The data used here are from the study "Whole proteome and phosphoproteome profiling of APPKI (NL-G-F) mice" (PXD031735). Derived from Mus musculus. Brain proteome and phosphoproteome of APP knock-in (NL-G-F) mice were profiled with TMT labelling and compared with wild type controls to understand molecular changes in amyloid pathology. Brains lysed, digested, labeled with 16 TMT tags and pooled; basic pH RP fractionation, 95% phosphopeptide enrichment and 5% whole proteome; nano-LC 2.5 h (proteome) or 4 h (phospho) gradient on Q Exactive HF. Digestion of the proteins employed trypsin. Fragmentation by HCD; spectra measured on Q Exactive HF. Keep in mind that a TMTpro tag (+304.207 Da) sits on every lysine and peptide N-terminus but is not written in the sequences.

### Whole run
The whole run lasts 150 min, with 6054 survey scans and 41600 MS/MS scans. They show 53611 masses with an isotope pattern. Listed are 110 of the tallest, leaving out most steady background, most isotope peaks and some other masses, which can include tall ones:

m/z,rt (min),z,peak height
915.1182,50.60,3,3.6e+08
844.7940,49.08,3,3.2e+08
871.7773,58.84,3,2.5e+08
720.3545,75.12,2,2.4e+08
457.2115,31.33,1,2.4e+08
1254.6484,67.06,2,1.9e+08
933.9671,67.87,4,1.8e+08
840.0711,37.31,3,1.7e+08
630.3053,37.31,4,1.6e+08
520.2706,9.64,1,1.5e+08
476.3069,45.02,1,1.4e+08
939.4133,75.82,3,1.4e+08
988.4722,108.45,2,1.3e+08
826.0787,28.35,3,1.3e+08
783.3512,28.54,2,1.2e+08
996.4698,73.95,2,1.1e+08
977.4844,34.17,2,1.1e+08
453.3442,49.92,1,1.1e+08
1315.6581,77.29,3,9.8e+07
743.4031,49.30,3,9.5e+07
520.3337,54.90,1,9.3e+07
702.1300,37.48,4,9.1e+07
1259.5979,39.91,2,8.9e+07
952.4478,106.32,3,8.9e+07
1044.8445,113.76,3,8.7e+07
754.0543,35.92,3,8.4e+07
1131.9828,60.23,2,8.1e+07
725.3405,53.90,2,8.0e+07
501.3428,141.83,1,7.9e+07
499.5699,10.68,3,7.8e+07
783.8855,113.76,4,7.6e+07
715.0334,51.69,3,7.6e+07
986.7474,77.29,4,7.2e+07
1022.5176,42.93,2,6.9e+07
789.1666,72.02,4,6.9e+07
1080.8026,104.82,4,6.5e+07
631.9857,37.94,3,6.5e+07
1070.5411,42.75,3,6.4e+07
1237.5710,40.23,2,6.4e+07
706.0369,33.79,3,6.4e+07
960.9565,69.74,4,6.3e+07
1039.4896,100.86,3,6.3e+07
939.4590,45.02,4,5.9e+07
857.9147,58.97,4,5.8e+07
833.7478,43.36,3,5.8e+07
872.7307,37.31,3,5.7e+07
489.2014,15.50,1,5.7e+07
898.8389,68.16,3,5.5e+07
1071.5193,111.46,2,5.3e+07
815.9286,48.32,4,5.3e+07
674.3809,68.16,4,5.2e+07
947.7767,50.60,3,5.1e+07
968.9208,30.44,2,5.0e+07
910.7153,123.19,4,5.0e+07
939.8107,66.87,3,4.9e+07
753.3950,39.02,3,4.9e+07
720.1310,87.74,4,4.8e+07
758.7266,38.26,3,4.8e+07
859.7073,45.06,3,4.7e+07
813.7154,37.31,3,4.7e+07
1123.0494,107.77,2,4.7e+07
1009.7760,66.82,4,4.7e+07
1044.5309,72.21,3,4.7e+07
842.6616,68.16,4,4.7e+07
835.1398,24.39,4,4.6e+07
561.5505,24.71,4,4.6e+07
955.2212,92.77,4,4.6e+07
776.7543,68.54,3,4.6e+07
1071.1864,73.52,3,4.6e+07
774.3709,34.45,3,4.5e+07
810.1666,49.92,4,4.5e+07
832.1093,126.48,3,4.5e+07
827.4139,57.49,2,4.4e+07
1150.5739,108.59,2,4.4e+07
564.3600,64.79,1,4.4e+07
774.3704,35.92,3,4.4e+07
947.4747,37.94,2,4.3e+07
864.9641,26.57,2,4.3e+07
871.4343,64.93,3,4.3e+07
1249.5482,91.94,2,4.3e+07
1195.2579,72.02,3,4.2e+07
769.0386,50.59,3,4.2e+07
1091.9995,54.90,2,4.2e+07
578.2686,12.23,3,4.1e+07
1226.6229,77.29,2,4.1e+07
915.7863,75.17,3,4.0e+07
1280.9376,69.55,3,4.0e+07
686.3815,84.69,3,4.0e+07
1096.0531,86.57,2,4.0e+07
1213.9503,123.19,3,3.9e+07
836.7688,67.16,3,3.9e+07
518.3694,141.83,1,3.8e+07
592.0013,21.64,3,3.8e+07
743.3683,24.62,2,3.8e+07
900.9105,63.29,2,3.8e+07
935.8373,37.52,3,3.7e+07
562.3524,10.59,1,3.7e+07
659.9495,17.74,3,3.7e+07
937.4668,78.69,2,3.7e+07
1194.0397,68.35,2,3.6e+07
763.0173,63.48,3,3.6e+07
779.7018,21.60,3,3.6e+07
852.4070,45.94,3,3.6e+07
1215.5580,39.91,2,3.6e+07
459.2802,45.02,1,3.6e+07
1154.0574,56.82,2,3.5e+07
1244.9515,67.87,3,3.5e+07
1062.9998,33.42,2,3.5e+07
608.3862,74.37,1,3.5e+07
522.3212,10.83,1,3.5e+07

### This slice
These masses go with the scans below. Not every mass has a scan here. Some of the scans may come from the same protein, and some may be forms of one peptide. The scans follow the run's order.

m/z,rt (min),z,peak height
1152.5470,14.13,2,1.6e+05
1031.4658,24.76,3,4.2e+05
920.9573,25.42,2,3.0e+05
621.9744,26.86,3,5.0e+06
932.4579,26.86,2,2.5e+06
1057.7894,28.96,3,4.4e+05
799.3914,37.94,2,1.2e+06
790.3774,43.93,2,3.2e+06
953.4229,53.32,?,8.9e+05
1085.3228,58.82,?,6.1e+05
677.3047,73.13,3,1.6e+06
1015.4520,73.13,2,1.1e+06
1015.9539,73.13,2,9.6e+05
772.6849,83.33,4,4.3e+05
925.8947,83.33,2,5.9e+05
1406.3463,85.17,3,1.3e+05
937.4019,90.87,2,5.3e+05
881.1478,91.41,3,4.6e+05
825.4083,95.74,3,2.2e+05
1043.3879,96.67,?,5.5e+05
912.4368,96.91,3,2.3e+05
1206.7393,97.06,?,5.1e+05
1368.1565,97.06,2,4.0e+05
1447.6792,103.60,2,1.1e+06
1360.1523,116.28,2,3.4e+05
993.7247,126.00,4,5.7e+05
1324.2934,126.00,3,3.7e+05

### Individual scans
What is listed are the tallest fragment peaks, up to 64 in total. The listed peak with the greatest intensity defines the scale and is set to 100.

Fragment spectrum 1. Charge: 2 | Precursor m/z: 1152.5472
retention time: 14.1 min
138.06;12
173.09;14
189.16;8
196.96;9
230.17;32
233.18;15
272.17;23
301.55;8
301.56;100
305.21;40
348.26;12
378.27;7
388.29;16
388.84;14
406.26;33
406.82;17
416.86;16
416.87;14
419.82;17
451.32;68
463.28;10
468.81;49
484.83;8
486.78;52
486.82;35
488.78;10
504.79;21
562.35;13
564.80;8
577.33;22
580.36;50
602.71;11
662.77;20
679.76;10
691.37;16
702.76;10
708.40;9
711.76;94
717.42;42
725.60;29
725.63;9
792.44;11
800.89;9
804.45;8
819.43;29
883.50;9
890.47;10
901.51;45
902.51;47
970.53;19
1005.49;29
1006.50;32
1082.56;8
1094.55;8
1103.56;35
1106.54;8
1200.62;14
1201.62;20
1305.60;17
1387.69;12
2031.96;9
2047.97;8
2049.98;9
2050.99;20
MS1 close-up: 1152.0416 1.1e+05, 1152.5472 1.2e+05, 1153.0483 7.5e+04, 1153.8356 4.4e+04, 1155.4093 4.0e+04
Identified fragments:
ion	m/z
y1 +K	451.32
y2 +E	580.36
y3 +H	717.42
y4 +S	804.45
y5 +P	901.51
b1 +T	406.26
b2 +G	463.28
b3 +N	577.33
b4 +N	691.37
b5 +Q	819.43
b6 +A	890.47
b7 +D	1005.49
b8 +T	1106.54
y2-H2O	562.35
y5-H2O	883.50
y6-H3PO4	970.53
y8-H3PO4	1200.62
a1	378.27
cleaved tag	305.21
y5 isotope	902.51
b7 isotope	1006.50
y8-H3PO4 isotope	1201.62
Putative IDs: {"TGNNQADTES[Phospho]PSHEK with an M+1 precursor": "99%"}
Source protein: Voltage-dependent L-type calcium channel subunit alpha-1C (Cacna1c, Q01815)

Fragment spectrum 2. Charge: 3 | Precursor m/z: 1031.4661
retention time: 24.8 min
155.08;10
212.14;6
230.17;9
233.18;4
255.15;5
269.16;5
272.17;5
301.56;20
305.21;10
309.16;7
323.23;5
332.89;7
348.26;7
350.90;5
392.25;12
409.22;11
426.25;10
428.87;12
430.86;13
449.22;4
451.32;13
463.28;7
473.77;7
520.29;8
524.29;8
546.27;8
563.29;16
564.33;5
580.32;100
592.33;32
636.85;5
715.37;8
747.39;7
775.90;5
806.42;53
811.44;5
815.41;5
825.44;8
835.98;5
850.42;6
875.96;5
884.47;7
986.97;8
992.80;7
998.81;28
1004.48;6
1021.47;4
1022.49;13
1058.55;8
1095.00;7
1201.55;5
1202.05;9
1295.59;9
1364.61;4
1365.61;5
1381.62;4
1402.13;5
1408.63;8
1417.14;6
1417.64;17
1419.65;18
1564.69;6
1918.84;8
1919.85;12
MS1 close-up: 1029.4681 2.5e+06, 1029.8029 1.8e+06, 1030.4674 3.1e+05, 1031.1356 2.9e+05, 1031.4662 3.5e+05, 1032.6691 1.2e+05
Identified fragments:
ion	m/z
y2 +PR	272.17
y4 +PG	426.25
y6 +PG	580.32
y8 +PE	806.42
y10 +SE	1022.49
y13 +GSE	1295.59
b1 +S	392.25
b2 +A	463.28
b3 +E	592.33
b6++ +PTR	473.77
b11++	715.37
b13++ +AE	815.41
y2-NH3	255.15
y4-NH3	409.22
y6-NH3	563.29
y10-H2O	1004.48
y14-H3PO4	1364.61
y16-H3PO4	1564.69
y20-H3PO4	1918.84
y24-H3PO4++	1201.55
b7-NH3	1058.55
a3	564.33
int(PG)	155.08
int(PGPG)	309.16
cleaved tag	305.21
y24-H3PO4++ isotope	1202.05
y14-H3PO4 isotope	1365.61
y20-H3PO4 isotope	1919.85
Putative IDs: {"SAEPTREPGAEAES[Phospho]GSESEPEPGPGPR with an M+1 precursor": "90%", "SAEPTREPGAEAESGS[Phospho]ESEPEPGPGPR with an M+1 precursor": "5%"}
These differ only in where the modification sits.
Source protein: Protein unc-119 homolog A (Unc119, Q9Z2R6)

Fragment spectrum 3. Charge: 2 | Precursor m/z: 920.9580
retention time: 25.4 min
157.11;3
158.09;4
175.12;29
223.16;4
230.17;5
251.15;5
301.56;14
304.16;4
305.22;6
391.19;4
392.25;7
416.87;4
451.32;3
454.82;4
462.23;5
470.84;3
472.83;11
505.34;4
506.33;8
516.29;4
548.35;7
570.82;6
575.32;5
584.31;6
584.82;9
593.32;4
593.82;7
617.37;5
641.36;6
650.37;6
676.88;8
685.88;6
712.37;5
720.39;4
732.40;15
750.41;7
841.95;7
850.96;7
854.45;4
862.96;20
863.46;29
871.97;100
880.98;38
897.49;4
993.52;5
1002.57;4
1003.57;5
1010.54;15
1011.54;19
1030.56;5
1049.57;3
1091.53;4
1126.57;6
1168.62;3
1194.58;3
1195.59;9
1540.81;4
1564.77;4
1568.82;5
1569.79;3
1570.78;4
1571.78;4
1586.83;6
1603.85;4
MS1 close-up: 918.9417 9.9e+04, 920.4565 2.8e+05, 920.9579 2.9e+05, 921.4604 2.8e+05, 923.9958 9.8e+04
Identified fragments:
ion	m/z
y1 +R	175.12
y2 +E	304.16
y3 +S	391.19
y4 +A	462.23
y5 +L	575.32
y6 +H	712.37
y9 +NAL	1010.54
b1 +S	392.25
b2 +R	548.35
y1-H2O	157.11
y1-NH3	158.09
y11-H3PO4	1194.58
b3-H3PO4	617.37
b4-H3PO4	732.40
b7-H3PO4	1030.56
b8-H3PO4++	584.31
cleaved tag	305.22
b8-H3PO4++ isotope	584.82
y9 isotope	1011.54
y11-H3PO4 isotope	1195.59
Putative IDs: {"SRS[Phospho]DNALHLASER with an M+1 precursor": "99%"}
Source protein: Prickle-like protein 2 (Prickle2, Q80Y24)

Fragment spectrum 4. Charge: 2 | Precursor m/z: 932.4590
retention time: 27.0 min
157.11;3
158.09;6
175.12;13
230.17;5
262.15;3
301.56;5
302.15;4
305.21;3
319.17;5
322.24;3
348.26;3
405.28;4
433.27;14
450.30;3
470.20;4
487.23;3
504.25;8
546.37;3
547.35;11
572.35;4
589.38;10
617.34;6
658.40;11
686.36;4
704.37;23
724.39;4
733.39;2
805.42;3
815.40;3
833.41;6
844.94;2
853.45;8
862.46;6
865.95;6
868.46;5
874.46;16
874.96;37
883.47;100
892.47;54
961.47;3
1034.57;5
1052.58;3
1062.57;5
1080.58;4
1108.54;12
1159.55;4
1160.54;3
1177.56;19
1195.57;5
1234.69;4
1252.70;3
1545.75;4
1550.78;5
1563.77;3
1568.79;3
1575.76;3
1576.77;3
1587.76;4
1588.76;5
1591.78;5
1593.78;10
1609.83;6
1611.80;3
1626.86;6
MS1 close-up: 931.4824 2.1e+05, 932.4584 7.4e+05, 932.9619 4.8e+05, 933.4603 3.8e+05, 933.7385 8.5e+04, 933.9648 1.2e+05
Identified fragments:
ion	m/z
y1 +R	175.12
y2 +S	262.15
y3 +G	319.17
y5 +GQ	504.25
y6 +L	617.34
y7 +S	704.37
y8 +E	833.41
y9 +Q	961.47
y10 +F	1108.54
b1 +Q	433.27
b2 +R	589.38
b6	1160.54
y1-H2O	157.11
y1-NH3	158.09
y3-NH3	302.15
y5-NH3	487.23
y7-H2O	686.36
y8-H2O	815.40
y11-H3PO4	1177.56
b2-NH3	572.35
b3-H3PO4	658.40
b6-H3PO4	1062.57
b10-H3PO4++	724.39
a1	405.28
prec-H3PO4++	883.47
cleaved tag	305.21
Putative IDs: {"QRS[Phospho]FQESLGQGSR": "99%"}
Source protein: Prickle-like protein 2 (Prickle2, Q80Y24)

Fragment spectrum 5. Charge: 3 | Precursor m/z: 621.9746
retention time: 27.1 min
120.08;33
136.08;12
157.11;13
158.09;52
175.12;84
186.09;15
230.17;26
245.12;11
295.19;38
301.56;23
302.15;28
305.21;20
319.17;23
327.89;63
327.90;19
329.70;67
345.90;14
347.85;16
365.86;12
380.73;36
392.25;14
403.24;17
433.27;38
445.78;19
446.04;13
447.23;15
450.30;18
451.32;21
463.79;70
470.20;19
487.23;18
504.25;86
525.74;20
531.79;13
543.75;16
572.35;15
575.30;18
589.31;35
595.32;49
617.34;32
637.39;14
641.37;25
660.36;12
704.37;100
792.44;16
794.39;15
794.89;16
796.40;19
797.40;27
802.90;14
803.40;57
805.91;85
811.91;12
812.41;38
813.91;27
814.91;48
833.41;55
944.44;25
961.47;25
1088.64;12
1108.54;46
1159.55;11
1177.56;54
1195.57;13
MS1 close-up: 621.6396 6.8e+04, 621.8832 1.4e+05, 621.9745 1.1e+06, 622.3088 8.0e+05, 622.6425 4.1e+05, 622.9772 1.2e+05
The same neutral mass as scan 4, at another charge and at about the same time. Shared peaks include that scan's y1, y3, y5, y6, y7, y8, y9 and y10.
Identified fragments:
ion	m/z
y1 +R	175.12
y3 +GS	319.17
y4 +Q	447.23
y5 +G	504.25
y6 +L	617.34
y7 +S	704.37
y8 +E	833.41
y9 +Q	961.47
y10 +F	1108.54
b1 +Q	433.27
b2++ +R	295.19
y1-H2O	157.11
y1-NH3	158.09
y2-NH3	245.12
y3-NH3	302.15
y5-NH3	487.23
y9-NH3	944.44
y11-H3PO4	1177.56
b2-NH3	572.35
b3-H3PO4++	329.70
b4-H3PO4++	403.24
b6-H3PO4++	531.79
b7-H3PO4++	575.30
b9-H3PO4++	660.36
prec-H3PO4+++	589.31
int(GQ)	186.09
imm. F	120.08
cleaved tag	305.21
Putative IDs: {"QRS[Phospho]FQESLGQGSR": "99%"}
Source protein: Prickle-like protein 2 (Prickle2, Q80Y24)

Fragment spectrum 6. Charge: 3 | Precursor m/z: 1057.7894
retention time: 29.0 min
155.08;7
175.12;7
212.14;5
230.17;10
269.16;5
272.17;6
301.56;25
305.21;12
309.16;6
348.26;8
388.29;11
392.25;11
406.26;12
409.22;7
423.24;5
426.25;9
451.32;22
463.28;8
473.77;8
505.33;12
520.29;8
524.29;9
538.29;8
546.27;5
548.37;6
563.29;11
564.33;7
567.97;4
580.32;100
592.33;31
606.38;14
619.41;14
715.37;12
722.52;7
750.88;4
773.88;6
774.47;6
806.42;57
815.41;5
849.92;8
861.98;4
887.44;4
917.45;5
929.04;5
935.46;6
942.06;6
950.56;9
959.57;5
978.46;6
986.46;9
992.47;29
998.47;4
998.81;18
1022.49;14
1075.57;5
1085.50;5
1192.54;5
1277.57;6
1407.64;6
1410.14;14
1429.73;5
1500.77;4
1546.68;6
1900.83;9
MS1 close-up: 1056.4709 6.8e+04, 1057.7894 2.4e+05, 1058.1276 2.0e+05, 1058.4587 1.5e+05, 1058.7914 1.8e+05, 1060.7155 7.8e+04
Identified fragments:
ion	m/z
y1 +R	175.12
y2 +P	272.17
y4 +PG	426.25
y6 +PG	580.32
y8 +PE	806.42
y9 +E	935.46
y10 +S	1022.49
b1 +S	392.25
b2 +A	463.28
b3 +E	592.33
b6++ +PTR	473.77
b7 +E	1075.57
b7++	538.29
b11	1429.73
b11++	715.37
b12 +A	1500.77
b12++	750.88
b13++ +E	815.41
y4-NH3	409.22
y6-NH3	563.29
y9-H2O	917.45
y13-H3PO4	1277.57
b14-H3PO4++	849.92
a3	564.33
int(PG)	155.08
int(PGPG)	309.16
cleaved tag	305.21
Putative IDs: {"SAEPTREPGAEAES[Phospho]GS[Phospho]ESEPEPGPGPR": "85%", "SAEPTREPGAEAES[Phospho]GSES[Phospho]EPEPGPGPR": "10%"}
These differ only in where the modification sits.
Source protein: Protein unc-119 homolog A (Unc119, Q9Z2R6)

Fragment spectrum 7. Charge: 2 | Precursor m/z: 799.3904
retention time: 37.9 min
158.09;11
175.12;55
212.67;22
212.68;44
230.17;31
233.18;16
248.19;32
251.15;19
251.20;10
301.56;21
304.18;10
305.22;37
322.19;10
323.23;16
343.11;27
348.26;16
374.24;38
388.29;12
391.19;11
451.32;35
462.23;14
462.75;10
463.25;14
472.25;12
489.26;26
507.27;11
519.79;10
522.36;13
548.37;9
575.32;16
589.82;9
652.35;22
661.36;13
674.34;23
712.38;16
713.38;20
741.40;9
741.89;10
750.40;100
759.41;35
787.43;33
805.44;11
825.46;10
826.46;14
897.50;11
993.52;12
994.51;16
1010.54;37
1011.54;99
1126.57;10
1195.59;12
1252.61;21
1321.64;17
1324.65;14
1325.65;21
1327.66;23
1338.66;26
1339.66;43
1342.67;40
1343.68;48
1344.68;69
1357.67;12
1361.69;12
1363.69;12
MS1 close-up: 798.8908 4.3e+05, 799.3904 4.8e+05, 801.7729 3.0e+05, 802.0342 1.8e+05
Identified fragments:
ion	m/z
y1 +R	175.12
y3 +SE	391.19
y4 +A	462.23
y5 +L	575.32
y6 +H	712.38
y7 +L	825.46
y9 +NA	1010.54
y1-NH3	158.09
b2-H3PO4	489.26
b4-H3PO4	674.34
b5-H3PO4	787.43
b6-H3PO4++	462.75
cleaved tag	305.22
b6-H3PO4++ isotope	463.25
y6 isotope	713.38
y7 isotope	826.46
y9 isotope	1011.54
Putative IDs: {"S[Phospho]DNALHLASER with an M+1 precursor": "99%"}
Source protein: Prickle-like protein 2 (Prickle2, Q80Y24)

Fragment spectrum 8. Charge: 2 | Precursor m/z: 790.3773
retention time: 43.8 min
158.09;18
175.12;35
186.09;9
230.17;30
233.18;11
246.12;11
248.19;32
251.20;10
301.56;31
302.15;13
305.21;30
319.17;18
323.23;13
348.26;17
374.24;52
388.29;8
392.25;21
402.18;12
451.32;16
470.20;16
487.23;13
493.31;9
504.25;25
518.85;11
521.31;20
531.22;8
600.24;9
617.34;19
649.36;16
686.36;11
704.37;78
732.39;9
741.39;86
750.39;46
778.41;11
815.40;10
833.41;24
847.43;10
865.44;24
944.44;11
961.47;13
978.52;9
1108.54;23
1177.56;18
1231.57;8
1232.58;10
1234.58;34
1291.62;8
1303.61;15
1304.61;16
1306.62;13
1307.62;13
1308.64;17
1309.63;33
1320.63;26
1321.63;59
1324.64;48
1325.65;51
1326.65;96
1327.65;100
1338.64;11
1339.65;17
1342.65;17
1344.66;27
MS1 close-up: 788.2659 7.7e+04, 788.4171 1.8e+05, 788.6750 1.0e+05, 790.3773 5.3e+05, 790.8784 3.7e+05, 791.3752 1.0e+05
Against scan 5, the neutral mass is about 284.16 Da lighter. The peaks in common include scan 5's y1, y3, y5, y6, y7, y8, y9 and y10.
Identified fragments:
ion	m/z
y1 +R	175.12
y3 +GS	319.17
y5 +GQ	504.25
y6 +L	617.34
y7 +S	704.37
y8 +E	833.41
y9 +Q	961.47
y10 +F	1108.54
y1-NH3	158.09
y3-NH3	302.15
y5-NH3	487.23
y7-H2O	686.36
y8-H2O	815.40
y9-NH3	944.44
b2-H3PO4	521.31
b3-H3PO4	649.36
b4-H3PO4	778.41
b5-H3PO4	865.44
b6-H3PO4	978.52
prec-H3PO4++	741.39
cleaved tag	305.21
Putative IDs: {"S[Phospho]FQESLGQGSR": "99%"}
Source protein: Prickle-like protein 2 (Prickle2, Q80Y24)

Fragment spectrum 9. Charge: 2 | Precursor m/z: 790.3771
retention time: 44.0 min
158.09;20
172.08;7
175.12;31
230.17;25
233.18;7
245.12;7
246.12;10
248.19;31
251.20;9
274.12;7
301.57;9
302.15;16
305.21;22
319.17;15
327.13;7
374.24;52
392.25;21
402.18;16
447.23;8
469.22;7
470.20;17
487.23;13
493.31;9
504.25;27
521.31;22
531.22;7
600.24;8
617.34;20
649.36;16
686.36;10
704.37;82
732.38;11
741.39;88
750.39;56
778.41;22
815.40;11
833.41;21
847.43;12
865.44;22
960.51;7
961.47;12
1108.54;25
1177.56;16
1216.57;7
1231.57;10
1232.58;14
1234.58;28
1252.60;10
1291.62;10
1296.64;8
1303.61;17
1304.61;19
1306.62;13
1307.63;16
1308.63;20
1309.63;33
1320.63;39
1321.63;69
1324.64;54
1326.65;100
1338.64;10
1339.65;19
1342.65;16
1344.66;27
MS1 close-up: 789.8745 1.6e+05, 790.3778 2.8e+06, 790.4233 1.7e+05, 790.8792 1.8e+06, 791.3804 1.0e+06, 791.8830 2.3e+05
The same precursor as scan 8 and at about the same time. The peaks in common include scan 8's y1, y3, y5, y6, y7, y8, y9 and y10.
Identified fragments:
ion	m/z
y1 +R	175.12
y3 +GS	319.17
y4 +Q	447.23
y5 +G	504.25
y6 +L	617.34
y7 +S	704.37
y8 +E	833.41
y9 +Q	961.47
y10 +F	1108.54
y1-NH3	158.09
y2-NH3	245.12
y3-NH3	302.15
y5-NH3	487.23
y7-H2O	686.36
y8-H2O	815.40
b2-H3PO4	521.31
b3-H3PO4	649.36
b4-H3PO4	778.41
b5-H3PO4	865.44
prec-H3PO4++	741.39
cleaved tag	305.21
Putative IDs: {"S[Phospho]FQESLGQGSR": "99%"}
Source protein: Prickle-like protein 2 (Prickle2, Q80Y24)

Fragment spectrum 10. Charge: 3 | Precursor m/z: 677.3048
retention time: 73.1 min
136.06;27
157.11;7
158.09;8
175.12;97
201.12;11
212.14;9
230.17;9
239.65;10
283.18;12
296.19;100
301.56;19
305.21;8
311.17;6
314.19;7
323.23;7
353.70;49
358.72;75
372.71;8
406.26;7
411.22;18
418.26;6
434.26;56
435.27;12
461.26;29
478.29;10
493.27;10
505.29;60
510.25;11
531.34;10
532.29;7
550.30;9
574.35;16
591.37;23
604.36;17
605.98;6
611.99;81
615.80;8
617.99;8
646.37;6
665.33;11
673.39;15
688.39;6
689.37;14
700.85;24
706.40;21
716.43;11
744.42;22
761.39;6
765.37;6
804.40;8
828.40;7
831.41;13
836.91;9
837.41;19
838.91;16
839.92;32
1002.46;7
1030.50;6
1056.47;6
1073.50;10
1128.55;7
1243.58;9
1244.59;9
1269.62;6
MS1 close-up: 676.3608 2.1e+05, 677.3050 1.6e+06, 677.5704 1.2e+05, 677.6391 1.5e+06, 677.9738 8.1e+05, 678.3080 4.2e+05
Identified fragments:
ion	m/z
y1 +R	175.12
y3 +FR	478.29
y3++	239.65
y4 +I	591.37
y4++	296.19
y5 +D	706.40
y5++	353.70
y6++ +D	411.22
b1 +E	434.26
b2 +A	505.29
b3 +V	604.36
y1-H2O	157.11
y1-NH3	158.09
y2-NH3	314.19
y3-NH3	461.26
y4-NH3	574.35
y5-H2O	688.39
y5-NH3	689.37
y6-NH3	804.40
y8-H3PO4++	510.25
b4-H3PO4	673.39
b5-H3PO4	744.42
a1	406.26
int(DIFR)	532.29
cleaved tag	305.21
Putative IDs: {"EAVS[Phospho]AAS[Phospho]EDDIFRR": "99%"}
Source protein: Voltage-dependent L-type calcium channel subunit alpha-1C (Cacna1c, Q01815)

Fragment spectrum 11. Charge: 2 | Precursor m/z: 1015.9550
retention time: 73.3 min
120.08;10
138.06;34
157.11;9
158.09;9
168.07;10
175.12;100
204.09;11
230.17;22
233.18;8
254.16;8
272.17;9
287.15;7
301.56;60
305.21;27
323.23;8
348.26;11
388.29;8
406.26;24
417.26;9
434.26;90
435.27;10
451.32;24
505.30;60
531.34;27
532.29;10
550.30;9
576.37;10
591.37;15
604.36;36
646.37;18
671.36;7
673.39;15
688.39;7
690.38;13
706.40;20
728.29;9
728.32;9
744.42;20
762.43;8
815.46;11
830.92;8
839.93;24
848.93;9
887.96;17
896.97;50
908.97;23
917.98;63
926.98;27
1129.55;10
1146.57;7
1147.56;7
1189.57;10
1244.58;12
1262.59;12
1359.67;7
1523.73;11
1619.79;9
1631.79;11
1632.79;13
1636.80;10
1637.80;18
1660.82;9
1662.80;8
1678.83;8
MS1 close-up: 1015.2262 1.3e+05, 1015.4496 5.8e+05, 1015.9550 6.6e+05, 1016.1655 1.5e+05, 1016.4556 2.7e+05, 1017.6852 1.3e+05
Identified fragments:
ion	m/z
y1 +R	175.12
y4 +IFR	591.37
y5 +D	706.40
b1 +E	434.26
b2 +A	505.30
b3 +V	604.36
y1-H2O	157.11
y1-NH3	158.09
y5-H2O	688.39
b4-H3PO4	673.39
b5-H3PO4	744.42
b6-H3PO4	815.46
a1	406.26
a3	576.37
int(IFR)	417.26
int(DIFR)	532.29
imm. F	120.08
cleaved tag	305.21
Putative IDs: {"EAVS[Phospho]AAS[Phospho]EDDIFRR with an M+1 precursor": "99%"}
Source protein: Voltage-dependent L-type calcium channel subunit alpha-1C (Cacna1c, Q01815)

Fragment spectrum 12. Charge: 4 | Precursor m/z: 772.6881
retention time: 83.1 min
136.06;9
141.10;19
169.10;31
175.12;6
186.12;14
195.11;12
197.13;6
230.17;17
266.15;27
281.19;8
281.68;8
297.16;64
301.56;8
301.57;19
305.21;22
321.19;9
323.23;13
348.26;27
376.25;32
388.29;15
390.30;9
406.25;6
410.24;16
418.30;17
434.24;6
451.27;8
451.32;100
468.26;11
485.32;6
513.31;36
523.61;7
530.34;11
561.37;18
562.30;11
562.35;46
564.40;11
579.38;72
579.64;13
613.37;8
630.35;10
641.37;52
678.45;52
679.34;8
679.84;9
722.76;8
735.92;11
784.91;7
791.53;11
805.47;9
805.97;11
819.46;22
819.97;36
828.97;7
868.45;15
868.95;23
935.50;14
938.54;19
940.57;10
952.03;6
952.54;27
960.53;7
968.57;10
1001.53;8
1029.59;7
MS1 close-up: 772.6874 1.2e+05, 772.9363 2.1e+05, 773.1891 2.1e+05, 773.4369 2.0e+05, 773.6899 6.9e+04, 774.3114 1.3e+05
Identified fragments:
ion	m/z
y1 +K	451.32
y2 +Q	579.38
y3 +V	678.45
y4 +L	791.53
b1 +A	376.25
b2 +H	513.31
b3 +Q	641.37
b3++	321.19
b9++	679.34
b13++	868.45
y2-H2O	561.37
y2-NH3	562.35
y2-NH3++	281.68
b6-H3PO4	935.50
b6-H3PO4++	468.26
b9-H3PO4++	630.35
b13-H3PO4++	819.46
b16-H3PO4++	952.03
a1	348.26
a2	485.32
a3	613.37
int(PA-CO)	141.10
int(PA)	169.10
int(PP)	195.11
int(PAP)	266.15
int(PAQ)	297.16
int(PAQL)	410.24
int(PAPPA)	434.24
int(PPAPAQ)	562.30
cleaved tag	305.21
b9++ isotope	679.84
b13-H3PO4++ isotope	819.97
b13++ isotope	868.95
Putative IDs: {"AHQPQS[Phospho]PARPIPAPPAPAQLVQK": "99%"}
Source protein: Necdin (Ndn, P25233)

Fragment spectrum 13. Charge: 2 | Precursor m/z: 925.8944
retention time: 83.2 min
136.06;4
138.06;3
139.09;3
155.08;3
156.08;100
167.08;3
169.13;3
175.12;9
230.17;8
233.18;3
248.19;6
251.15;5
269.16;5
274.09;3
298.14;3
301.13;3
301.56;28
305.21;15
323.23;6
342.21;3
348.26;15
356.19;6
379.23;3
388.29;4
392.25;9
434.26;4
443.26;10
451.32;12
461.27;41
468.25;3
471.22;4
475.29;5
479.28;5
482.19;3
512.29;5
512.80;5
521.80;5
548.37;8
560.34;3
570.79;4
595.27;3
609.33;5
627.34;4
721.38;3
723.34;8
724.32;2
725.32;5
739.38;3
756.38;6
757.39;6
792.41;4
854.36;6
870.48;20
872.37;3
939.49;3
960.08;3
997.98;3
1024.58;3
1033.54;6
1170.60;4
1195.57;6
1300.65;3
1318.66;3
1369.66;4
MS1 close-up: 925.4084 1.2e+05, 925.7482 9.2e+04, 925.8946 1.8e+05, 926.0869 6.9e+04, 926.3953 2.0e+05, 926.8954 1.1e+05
Identified fragments:
ion	m/z
y1 +H	156.08
y2 +L	269.16
y3 +S	356.19
y4 +D	471.22
b1 +S	392.25
b5	872.37
y2-H2O	251.15
b2-H3PO4	461.27
b4-H2O	725.32
b5-H2O	854.36
cleaved tag	305.21
Putative IDs: {"SS[Phospho]PSELS[Phospho]LDDSLH": "60%", "SS[Phospho]PS[Phospho]ELSLDDSLH": "35%", "SSPS[Phospho]ELS[Phospho]LDDSLH": "5%"}
These differ only in where the modification sits.
Source protein: Delayed-rectifier potassium channel regulatory subunit KCNS2 (Kcns2, O35174)

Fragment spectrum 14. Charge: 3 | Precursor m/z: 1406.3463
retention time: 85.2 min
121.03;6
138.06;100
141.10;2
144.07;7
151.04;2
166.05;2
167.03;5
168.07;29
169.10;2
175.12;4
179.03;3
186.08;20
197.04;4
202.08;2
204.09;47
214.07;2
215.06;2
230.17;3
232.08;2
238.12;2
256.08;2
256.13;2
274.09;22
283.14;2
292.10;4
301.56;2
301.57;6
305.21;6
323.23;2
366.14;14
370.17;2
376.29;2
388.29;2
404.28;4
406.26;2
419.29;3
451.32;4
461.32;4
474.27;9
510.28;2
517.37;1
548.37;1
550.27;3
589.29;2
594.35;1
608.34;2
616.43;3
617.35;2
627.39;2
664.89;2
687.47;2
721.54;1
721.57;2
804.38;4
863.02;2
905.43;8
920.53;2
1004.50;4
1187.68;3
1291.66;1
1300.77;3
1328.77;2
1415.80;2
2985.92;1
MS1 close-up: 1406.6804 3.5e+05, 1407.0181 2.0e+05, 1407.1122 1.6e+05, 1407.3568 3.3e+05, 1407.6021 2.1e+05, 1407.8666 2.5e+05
Identified fragments:
ion	m/z
y1 +R	175.12
y4 +AVE	474.27
y5 +D	589.29
y7 +SQ	804.38
y8 +T	905.43
y9 +V	1004.50
y12 +SSL	1291.66
b1 +R	461.32
b3-H2O	627.39
b7-H3PO4++	510.28
b7-H2O++	550.27
b9-H3PO4++	608.34
b10-H3PO4	1328.77
b10-H3PO4++	664.89
b11-H3PO4	1415.80
cleaved tag	305.21
Putative IDs: {"RPSFSS[Phospho]APVISPASNSAPANSNSNSNSSLVTSQDAVER": "45%", "RPSFS[Phospho]SAPVISPASNSAPANSNSNSNSSLVTSQDAVER": "25%", "RPS[Phospho]FSSAPVISPASNSAPANSNSNSNSSLVTSQDAVER": "20%"}
These differ only in where the modification sits.
Source protein: Protein strawberry notch homolog 1 (Sbno1, Q689Z5)

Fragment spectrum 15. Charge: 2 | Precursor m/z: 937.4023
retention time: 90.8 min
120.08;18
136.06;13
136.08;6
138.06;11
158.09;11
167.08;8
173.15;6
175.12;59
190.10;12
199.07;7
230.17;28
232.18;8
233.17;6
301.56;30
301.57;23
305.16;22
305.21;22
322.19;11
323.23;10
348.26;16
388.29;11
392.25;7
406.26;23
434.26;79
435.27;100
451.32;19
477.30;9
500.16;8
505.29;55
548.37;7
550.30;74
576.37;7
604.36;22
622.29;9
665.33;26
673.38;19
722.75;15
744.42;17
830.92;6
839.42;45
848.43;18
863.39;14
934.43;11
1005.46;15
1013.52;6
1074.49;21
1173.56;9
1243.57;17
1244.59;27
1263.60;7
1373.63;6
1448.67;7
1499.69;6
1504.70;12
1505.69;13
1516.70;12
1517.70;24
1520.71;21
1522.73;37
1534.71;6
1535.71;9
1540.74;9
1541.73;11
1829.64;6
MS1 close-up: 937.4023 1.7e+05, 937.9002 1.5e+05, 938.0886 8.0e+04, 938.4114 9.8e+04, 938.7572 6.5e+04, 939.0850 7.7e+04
Compared with scan 10, the neutral mass is about 156.10 Da lighter. Shared peaks include scan 10's b1, b2, b3 and y1. Moved by the same mass: scan 10's y3 to 322.19 (y2 here), y4 to 435.27 (y3 here), y5 to 550.30 (y4 here).
Identified fragments:
ion	m/z
y1 +R	175.12
y2 +F	322.19
y3 +I	435.27
y4 +D	550.30
y5 +D	665.33
b1 +E	434.26
b2 +A	505.29
b3 +V	604.36
y1-NH3	158.09
y2-NH3	305.16
y7-H3PO4	863.39
y8-H3PO4	934.43
y9-H3PO4	1005.46
b4-H3PO4	673.38
b5-H3PO4	744.42
a1	406.26
a2	477.30
a3	576.37
imm. F	120.08
cleaved tag	305.21
Putative IDs: {"EAVS[Phospho]AAS[Phospho]EDDIFR": "99%"}
Source protein: Voltage-dependent L-type calcium channel subunit alpha-1C (Cacna1c, Q01815)

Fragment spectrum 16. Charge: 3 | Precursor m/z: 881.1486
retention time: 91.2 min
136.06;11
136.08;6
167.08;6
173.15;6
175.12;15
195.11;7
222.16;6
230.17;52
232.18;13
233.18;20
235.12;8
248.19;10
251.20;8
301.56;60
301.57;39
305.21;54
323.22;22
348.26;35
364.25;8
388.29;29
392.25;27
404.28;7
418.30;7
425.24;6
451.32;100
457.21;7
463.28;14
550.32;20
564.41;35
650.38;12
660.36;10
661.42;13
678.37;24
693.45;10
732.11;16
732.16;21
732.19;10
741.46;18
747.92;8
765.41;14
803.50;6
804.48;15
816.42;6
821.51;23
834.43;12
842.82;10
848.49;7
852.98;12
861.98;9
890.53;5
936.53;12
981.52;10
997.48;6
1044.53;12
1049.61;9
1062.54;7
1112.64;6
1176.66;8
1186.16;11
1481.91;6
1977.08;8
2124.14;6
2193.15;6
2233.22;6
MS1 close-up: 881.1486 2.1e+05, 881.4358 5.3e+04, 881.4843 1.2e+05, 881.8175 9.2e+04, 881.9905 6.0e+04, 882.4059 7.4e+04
Identified fragments:
ion	m/z
y1 +K	451.32
y2 +L	564.41
y3 +E	693.45
y4 +Q	821.51
y5 +D	936.53
y6 +L	1049.61
y7 +K	1481.91
y7++	741.46
b1 +S	392.25
b2 +A	463.28
b3 +S	550.32
b4 +Q	678.37
b5 +S	765.41
y4-H2O	803.50
y4-NH3	804.48
b4-H2O	660.36
b6-H3PO4	834.43
b8-H3PO4	1062.54
b9-H3PO4++	747.92
b11-H3PO4++	861.98
a1	364.25
a4	650.38
prec-H3PO4+++	848.49
int(LDK)	661.42
cleaved tag	305.21
Putative IDs: {"SASQSS[Phospho]LDKLDQELK": "98%"}
Source protein: C-Jun-amino-terminal kinase-interacting protein 4 (Spag9, Q58A65)

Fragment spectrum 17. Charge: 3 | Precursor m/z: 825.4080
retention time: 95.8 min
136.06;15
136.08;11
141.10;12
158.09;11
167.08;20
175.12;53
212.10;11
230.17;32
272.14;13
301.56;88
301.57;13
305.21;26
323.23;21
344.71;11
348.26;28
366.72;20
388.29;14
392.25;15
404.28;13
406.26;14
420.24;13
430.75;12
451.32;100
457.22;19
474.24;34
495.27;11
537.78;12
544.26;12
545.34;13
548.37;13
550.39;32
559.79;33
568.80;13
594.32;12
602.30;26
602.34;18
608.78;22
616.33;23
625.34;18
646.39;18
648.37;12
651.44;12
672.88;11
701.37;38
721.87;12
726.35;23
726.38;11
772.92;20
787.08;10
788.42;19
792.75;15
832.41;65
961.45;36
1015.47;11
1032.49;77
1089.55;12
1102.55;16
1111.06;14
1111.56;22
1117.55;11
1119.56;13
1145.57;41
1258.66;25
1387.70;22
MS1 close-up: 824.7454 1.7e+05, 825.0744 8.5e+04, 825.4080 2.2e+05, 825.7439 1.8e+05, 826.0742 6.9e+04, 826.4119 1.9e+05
Identified fragments:
ion	m/z
y1 +R	175.12
y4 +GQN	474.24
y5 +Q	602.30
y6 +V	701.37
y7 +M	832.41
y8 +E	961.45
y9 +A	1032.49
y10 +L	1145.57
y11 +L	1258.66
y12 +E	1387.70
b1 +T	406.26
b6++	544.26
b7++ +E	608.78
b9++ +LL	721.87
y1-NH3	158.09
y2-NH3	272.14
y4-NH3	457.22
y9-NH3	1015.47
b2-NH3	545.34
b3-NH3	646.39
b4-H3PO4++	366.72
b5-H3PO4++	430.75
b6-H3PO4++	495.27
b7-H3PO4++	559.79
b8-H3PO4++	616.33
b9-H3PO4++	672.88
b11-H3PO4++	772.92
prec-H3PO4+++	792.75
cleaved tag	305.21
Putative IDs: {"TRTS[Phospho]QEELLAEMVQGQNR": "90%", "TRT[Phospho]SQEELLAEMVQGQNR": "10%"}
These differ only in where the modification sits.
Source protein: Zinc finger CCCH domain-containing protein 14 (Zc3h14, Q8BJ05)

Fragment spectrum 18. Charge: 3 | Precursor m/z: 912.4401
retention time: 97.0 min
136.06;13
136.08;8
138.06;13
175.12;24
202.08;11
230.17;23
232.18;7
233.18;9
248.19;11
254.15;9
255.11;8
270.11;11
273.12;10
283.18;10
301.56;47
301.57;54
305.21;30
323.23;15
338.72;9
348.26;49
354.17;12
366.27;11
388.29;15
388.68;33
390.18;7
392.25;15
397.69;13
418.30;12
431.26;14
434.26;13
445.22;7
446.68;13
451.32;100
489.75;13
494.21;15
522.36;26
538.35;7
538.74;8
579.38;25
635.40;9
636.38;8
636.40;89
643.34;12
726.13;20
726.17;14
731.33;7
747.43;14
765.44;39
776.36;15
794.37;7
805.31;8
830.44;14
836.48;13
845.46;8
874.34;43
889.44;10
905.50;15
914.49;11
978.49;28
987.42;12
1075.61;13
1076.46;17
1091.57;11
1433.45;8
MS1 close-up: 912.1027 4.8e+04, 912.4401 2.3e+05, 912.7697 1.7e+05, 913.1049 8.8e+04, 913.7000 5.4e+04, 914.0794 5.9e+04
Identified fragments:
ion	m/z
y1 +K	451.32
y2 +A	522.36
y3 +G	579.38
y4 +G	636.40
y5 +E	765.44
y6 +A	836.48
b4	805.31
b7 +SLA	1076.46
y5-H2O	747.43
y7-H3PO4	905.50
y9-H3PO4	1075.61
b2-H3PO4	431.26
b5-H3PO4	794.37
b5-H2O	874.34
b6-H2O	987.42
b7-H3PO4	978.49
b8-H3PO4	1091.57
int(SN)	202.08
int(SNA-H2O)	255.11
int(SNA)	273.12
cleaved tag	305.21
Putative IDs: {"GS[Phospho]M[Oxidation]ESLALSNATGLS[Phospho]AEGGAK": "90%"}
Source protein: Prickle-like protein 2 (Prickle2, Q80Y24)

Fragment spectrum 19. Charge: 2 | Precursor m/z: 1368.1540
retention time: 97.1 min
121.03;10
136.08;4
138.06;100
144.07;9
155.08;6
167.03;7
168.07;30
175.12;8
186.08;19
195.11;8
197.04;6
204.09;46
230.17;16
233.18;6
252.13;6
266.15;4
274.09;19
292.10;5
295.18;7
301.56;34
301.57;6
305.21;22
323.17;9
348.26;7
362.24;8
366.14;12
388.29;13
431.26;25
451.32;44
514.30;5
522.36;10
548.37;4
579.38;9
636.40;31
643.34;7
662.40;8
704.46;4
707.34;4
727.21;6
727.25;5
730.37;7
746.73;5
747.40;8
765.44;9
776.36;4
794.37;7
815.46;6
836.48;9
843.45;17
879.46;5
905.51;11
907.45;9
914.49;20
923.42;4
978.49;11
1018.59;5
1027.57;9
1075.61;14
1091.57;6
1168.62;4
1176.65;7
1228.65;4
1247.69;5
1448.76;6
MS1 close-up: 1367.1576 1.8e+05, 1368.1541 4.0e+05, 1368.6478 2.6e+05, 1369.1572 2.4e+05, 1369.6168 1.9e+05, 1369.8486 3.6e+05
Same neutral mass as scan 18, at another charge and at about the same time. The peaks in common include scan 18's y1, y2, y3, y4, y5 and y6.
Identified fragments:
ion	m/z
y1 +K	451.32
y2 +A	522.36
y3 +G	579.38
y4 +G	636.40
y5 +E	765.44
y6 +A	836.48
b1 +G	362.24
y7-H3PO4	905.51
y8-H3PO4	1018.59
y9-H3PO4	1075.61
y10-H3PO4	1176.65
y11-H3PO4	1247.69
y13-H3PO4	1448.76
b2-H3PO4	431.26
b4-H3PO4	707.34
b5-H3PO4	794.37
b6-H3PO4	907.45
b7-H3PO4	978.49
b8-H3PO4	1091.57
cleaved tag	305.21
Putative IDs: {"GS[Phospho]M[Oxidation]ESLALSNATGLS[Phospho]AEGGAK": "98%"}
Source protein: Prickle-like protein 2 (Prickle2, Q80Y24)

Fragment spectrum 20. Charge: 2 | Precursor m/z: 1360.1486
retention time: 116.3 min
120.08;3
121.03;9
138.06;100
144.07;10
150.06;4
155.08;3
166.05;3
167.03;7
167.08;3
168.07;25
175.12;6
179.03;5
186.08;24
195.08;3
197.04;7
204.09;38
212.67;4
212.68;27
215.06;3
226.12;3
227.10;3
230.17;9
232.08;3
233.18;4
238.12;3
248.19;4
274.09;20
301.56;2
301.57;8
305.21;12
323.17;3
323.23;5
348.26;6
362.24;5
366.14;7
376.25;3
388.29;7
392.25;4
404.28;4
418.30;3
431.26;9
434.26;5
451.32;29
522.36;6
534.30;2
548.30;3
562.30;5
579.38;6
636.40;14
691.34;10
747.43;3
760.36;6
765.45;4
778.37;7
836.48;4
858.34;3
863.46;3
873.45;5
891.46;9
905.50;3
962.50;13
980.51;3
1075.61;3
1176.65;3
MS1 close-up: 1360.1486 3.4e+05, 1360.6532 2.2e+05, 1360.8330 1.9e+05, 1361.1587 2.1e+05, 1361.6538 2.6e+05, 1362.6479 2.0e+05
Compared with scan 19, the neutral mass is about 16.01 Da lighter. Shared peaks include that scan's b1, y1, y2, y3, y4, y5 and y6.
Identified fragments:
ion	m/z
y1 +K	451.32
y2 +A	522.36
y3 +G	579.38
y4 +G	636.40
y5 +E	765.45
y6 +A	836.48
b1 +G	362.24
y5-H2O	747.43
y7-H3PO4	905.50
y9-H3PO4	1075.61
y10-H3PO4	1176.65
b2-H3PO4	431.26
b3-H3PO4	562.30
b4-H3PO4	691.34
b5-H3PO4	778.37
b5-H2O	858.34
b6-H3PO4	891.46
b7-H3PO4	962.50
cleaved tag	305.21
Putative IDs: {"GS[Phospho]MESLALSNATGLS[Phospho]AEGGAK": "95%"}
Source protein: Prickle-like protein 2 (Prickle2, Q80Y24)

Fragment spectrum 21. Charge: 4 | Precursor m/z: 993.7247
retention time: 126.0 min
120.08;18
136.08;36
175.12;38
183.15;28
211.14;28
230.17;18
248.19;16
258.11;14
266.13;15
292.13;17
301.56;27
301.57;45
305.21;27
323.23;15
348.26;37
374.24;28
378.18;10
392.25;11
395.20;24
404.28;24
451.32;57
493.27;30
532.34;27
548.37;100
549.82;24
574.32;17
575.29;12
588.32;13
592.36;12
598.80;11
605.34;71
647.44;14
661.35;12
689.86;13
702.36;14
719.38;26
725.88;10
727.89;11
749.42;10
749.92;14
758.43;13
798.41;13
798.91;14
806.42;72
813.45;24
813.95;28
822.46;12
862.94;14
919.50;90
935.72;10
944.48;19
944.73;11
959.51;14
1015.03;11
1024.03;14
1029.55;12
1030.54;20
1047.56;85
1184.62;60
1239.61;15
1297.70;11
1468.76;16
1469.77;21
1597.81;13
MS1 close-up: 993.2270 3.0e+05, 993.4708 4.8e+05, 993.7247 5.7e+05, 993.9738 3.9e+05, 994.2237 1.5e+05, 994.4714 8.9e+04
Identified fragments:
ion	m/z
y1 +R	175.12
y3 +GY	395.20
y5 +PL	605.34
y6 +N	719.38
y7 +S	806.42
y8 +L	919.50
y9 +Q	1047.56
y10 +H	1184.62
y11 +L	1297.70
y13 +GN	1468.76
y14 +E	1597.81
y3-NH3	378.18
y5-NH3	588.32
y6-NH3	702.36
y9-H2O	1029.55
y9-NH3	1030.54
y13-H2O++	725.88
b3-H3PO4	574.32
b4-H3PO4	661.35
b8-H2O++	598.80
b12-H3PO4++	758.43
b12-H2O++	798.41
b13-H3PO4++	822.46
b13-NH3++	862.94
int(PL-CO)	183.15
int(PL)	211.14
int(QE)	258.11
int(HQ)	266.13
imm. Y	136.08
cleaved tag	305.21
b12-H2O++ isotope	798.91
y13 isotope	1469.77
Putative IDs: {"S[Phospho]AESVRSLLSAQQY[Phospho]QEMEGNLHQLSNPLGYR with an M+2 precursor": "35%", "S[Phospho]AESVRS[Phospho]LLSAQQYQEMEGNLHQLSNPLGYR with an M+2 precursor": "30%", "SAES[Phospho]VRS[Phospho]LLSAQQYQEMEGNLHQLSNPLGYR with an M+2 precursor": "15%", "SAES[Phospho]VRSLLSAQQY[Phospho]QEMEGNLHQLSNPLGYR with an M+2 precursor": "5%"}
These differ only in where the modification sits.
Source protein: Prickle-like protein 2 (Prickle2, Q80Y24)

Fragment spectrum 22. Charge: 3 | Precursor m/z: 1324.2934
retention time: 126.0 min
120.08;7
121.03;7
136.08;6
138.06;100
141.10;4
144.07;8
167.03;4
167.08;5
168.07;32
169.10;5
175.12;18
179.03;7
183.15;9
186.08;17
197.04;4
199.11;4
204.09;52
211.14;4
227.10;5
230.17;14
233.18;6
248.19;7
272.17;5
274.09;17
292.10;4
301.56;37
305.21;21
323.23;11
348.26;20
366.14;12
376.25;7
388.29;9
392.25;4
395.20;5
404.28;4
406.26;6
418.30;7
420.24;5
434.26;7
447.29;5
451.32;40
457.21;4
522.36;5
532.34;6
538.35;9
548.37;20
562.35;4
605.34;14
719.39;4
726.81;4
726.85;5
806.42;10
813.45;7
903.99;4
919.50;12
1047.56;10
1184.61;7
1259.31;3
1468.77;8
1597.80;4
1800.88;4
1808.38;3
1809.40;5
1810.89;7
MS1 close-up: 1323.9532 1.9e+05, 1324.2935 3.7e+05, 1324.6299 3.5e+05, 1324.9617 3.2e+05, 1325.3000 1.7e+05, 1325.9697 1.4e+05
Identified fragments:
ion	m/z
y1 +R	175.12
y3 +GY	395.20
y5 +PL	605.34
y6 +N	719.39
y7 +S	806.42
y8 +L	919.50
y9 +Q	1047.56
y10 +H	1184.61
y13 +GNL	1468.77
y14 +E	1597.80
b1 +S	392.25
imm. Y	136.08
cleaved tag	305.21
Putative IDs: {"SAESVRS[Phospho]LLS[Phospho]AQQYQEMEGNLHQLSNPLGYR with an M+1 precursor": "20%", "SAES[Phospho]VRSLLS[Phospho]AQQYQEMEGNLHQLSNPLGYR with an M+1 precursor": "15%", "SAES[Phospho]VRS[Phospho]LLSAQQYQEMEGNLHQLSNPLGYR with an M+1 precursor": "15%", "SAESVRS[Phospho]LLSAQQY[Phospho]QEMEGNLHQLSNPLGYR with an M+1 precursor": "10%"}
These differ only in where the modification sits.
Source protein: Prickle-like protein 2 (Prickle2, Q80Y24), if the peptide is right

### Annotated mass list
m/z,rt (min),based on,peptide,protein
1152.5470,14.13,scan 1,TGNNQADTES[Phospho]PSHEK with an M+1 precursor,Cacna1c
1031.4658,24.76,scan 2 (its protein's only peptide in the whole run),SAEPTREPGAEAES[Phospho]GSESEPEPGPGPR with an M+1 precursor (site uncertain),Unc119 (rests on one peptide)
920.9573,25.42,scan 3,SRS[Phospho]DNALHLASER with an M+1 precursor,Prickle2
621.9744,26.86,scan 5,QRS[Phospho]FQESLGQGSR,Prickle2
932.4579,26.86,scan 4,QRS[Phospho]FQESLGQGSR,Prickle2
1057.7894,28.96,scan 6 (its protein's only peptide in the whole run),SAEPTREPGAEAES[Phospho]GS[Phospho]ESEPEPGPGPR (site uncertain),Unc119 (rests on one peptide)
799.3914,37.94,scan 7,S[Phospho]DNALHLASER with an M+1 precursor,Prickle2
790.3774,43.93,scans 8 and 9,S[Phospho]FQESLGQGSR,Prickle2
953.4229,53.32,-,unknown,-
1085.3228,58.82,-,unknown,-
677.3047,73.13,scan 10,EAVS[Phospho]AAS[Phospho]EDDIFRR,Cacna1c
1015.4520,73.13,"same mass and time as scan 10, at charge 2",EAVS[Phospho]AAS[Phospho]EDDIFRR,Cacna1c
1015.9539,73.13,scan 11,EAVS[Phospho]AAS[Phospho]EDDIFRR with an M+1 precursor,Cacna1c
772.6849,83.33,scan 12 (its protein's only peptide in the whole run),AHQPQS[Phospho]PARPIPAPPAPAQLVQK,Ndn (rests on one peptide)
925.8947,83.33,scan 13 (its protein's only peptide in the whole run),SS[Phospho]PSELS[Phospho]LDDSLH (site uncertain),Kcns2 (rests on one peptide)
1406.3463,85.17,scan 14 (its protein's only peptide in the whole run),RPSFSS[Phospho]APVISPASNSAPANSNSNSNSSLVTSQDAVER (site uncertain),Sbno1 (rests on one peptide)
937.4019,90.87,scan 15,EAVS[Phospho]AAS[Phospho]EDDIFR,Cacna1c
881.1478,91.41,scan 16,SASQSS[Phospho]LDKLDQELK,Spag9
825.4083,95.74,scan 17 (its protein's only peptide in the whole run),TRTS[Phospho]QEELLAEMVQGQNR (site uncertain),Zc3h14 (rests on one peptide)
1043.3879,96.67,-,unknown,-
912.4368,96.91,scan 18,GS[Phospho]M[Oxidation]ESLALSNATGLS[Phospho]AEGGAK,Prickle2
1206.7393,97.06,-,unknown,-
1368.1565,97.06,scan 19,GS[Phospho]M[Oxidation]ESLALSNATGLS[Phospho]AEGGAK,Prickle2
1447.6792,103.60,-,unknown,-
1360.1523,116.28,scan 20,GS[Phospho]MESLALSNATGLS[Phospho]AEGGAK,Prickle2
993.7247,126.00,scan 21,S[Phospho]AESVRSLLSAQQY[Phospho]QEMEGNLHQLSNPLGYR with an M+2 precursor (site uncertain),Prickle2
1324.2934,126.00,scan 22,SAESVRS[Phospho]LLS[Phospho]AQQYQEMEGNLHQLSNPLGYR with an M+1 precursor (only a guess),"Prickle2, if the peptide is right"

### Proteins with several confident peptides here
- Scans 1, 10, 11 and 15: 3 peptides of Voltage-dependent L-type calcium channel subunit alpha-1C (Cacna1c, Q01815). These scans cover residues 1685-1698 and 1733-1747 of its 2139 residues.
- Scans 3, 4, 5, 7, 8, 9, 18, 19, 20 and 21: 6 peptides of Prickle-like protein 2 (Prickle2, Q80Y24). These scans cover residues 543-563, 602-632, 694-706 and 730-742 of its 845 residues. Scan 22 may belong here too.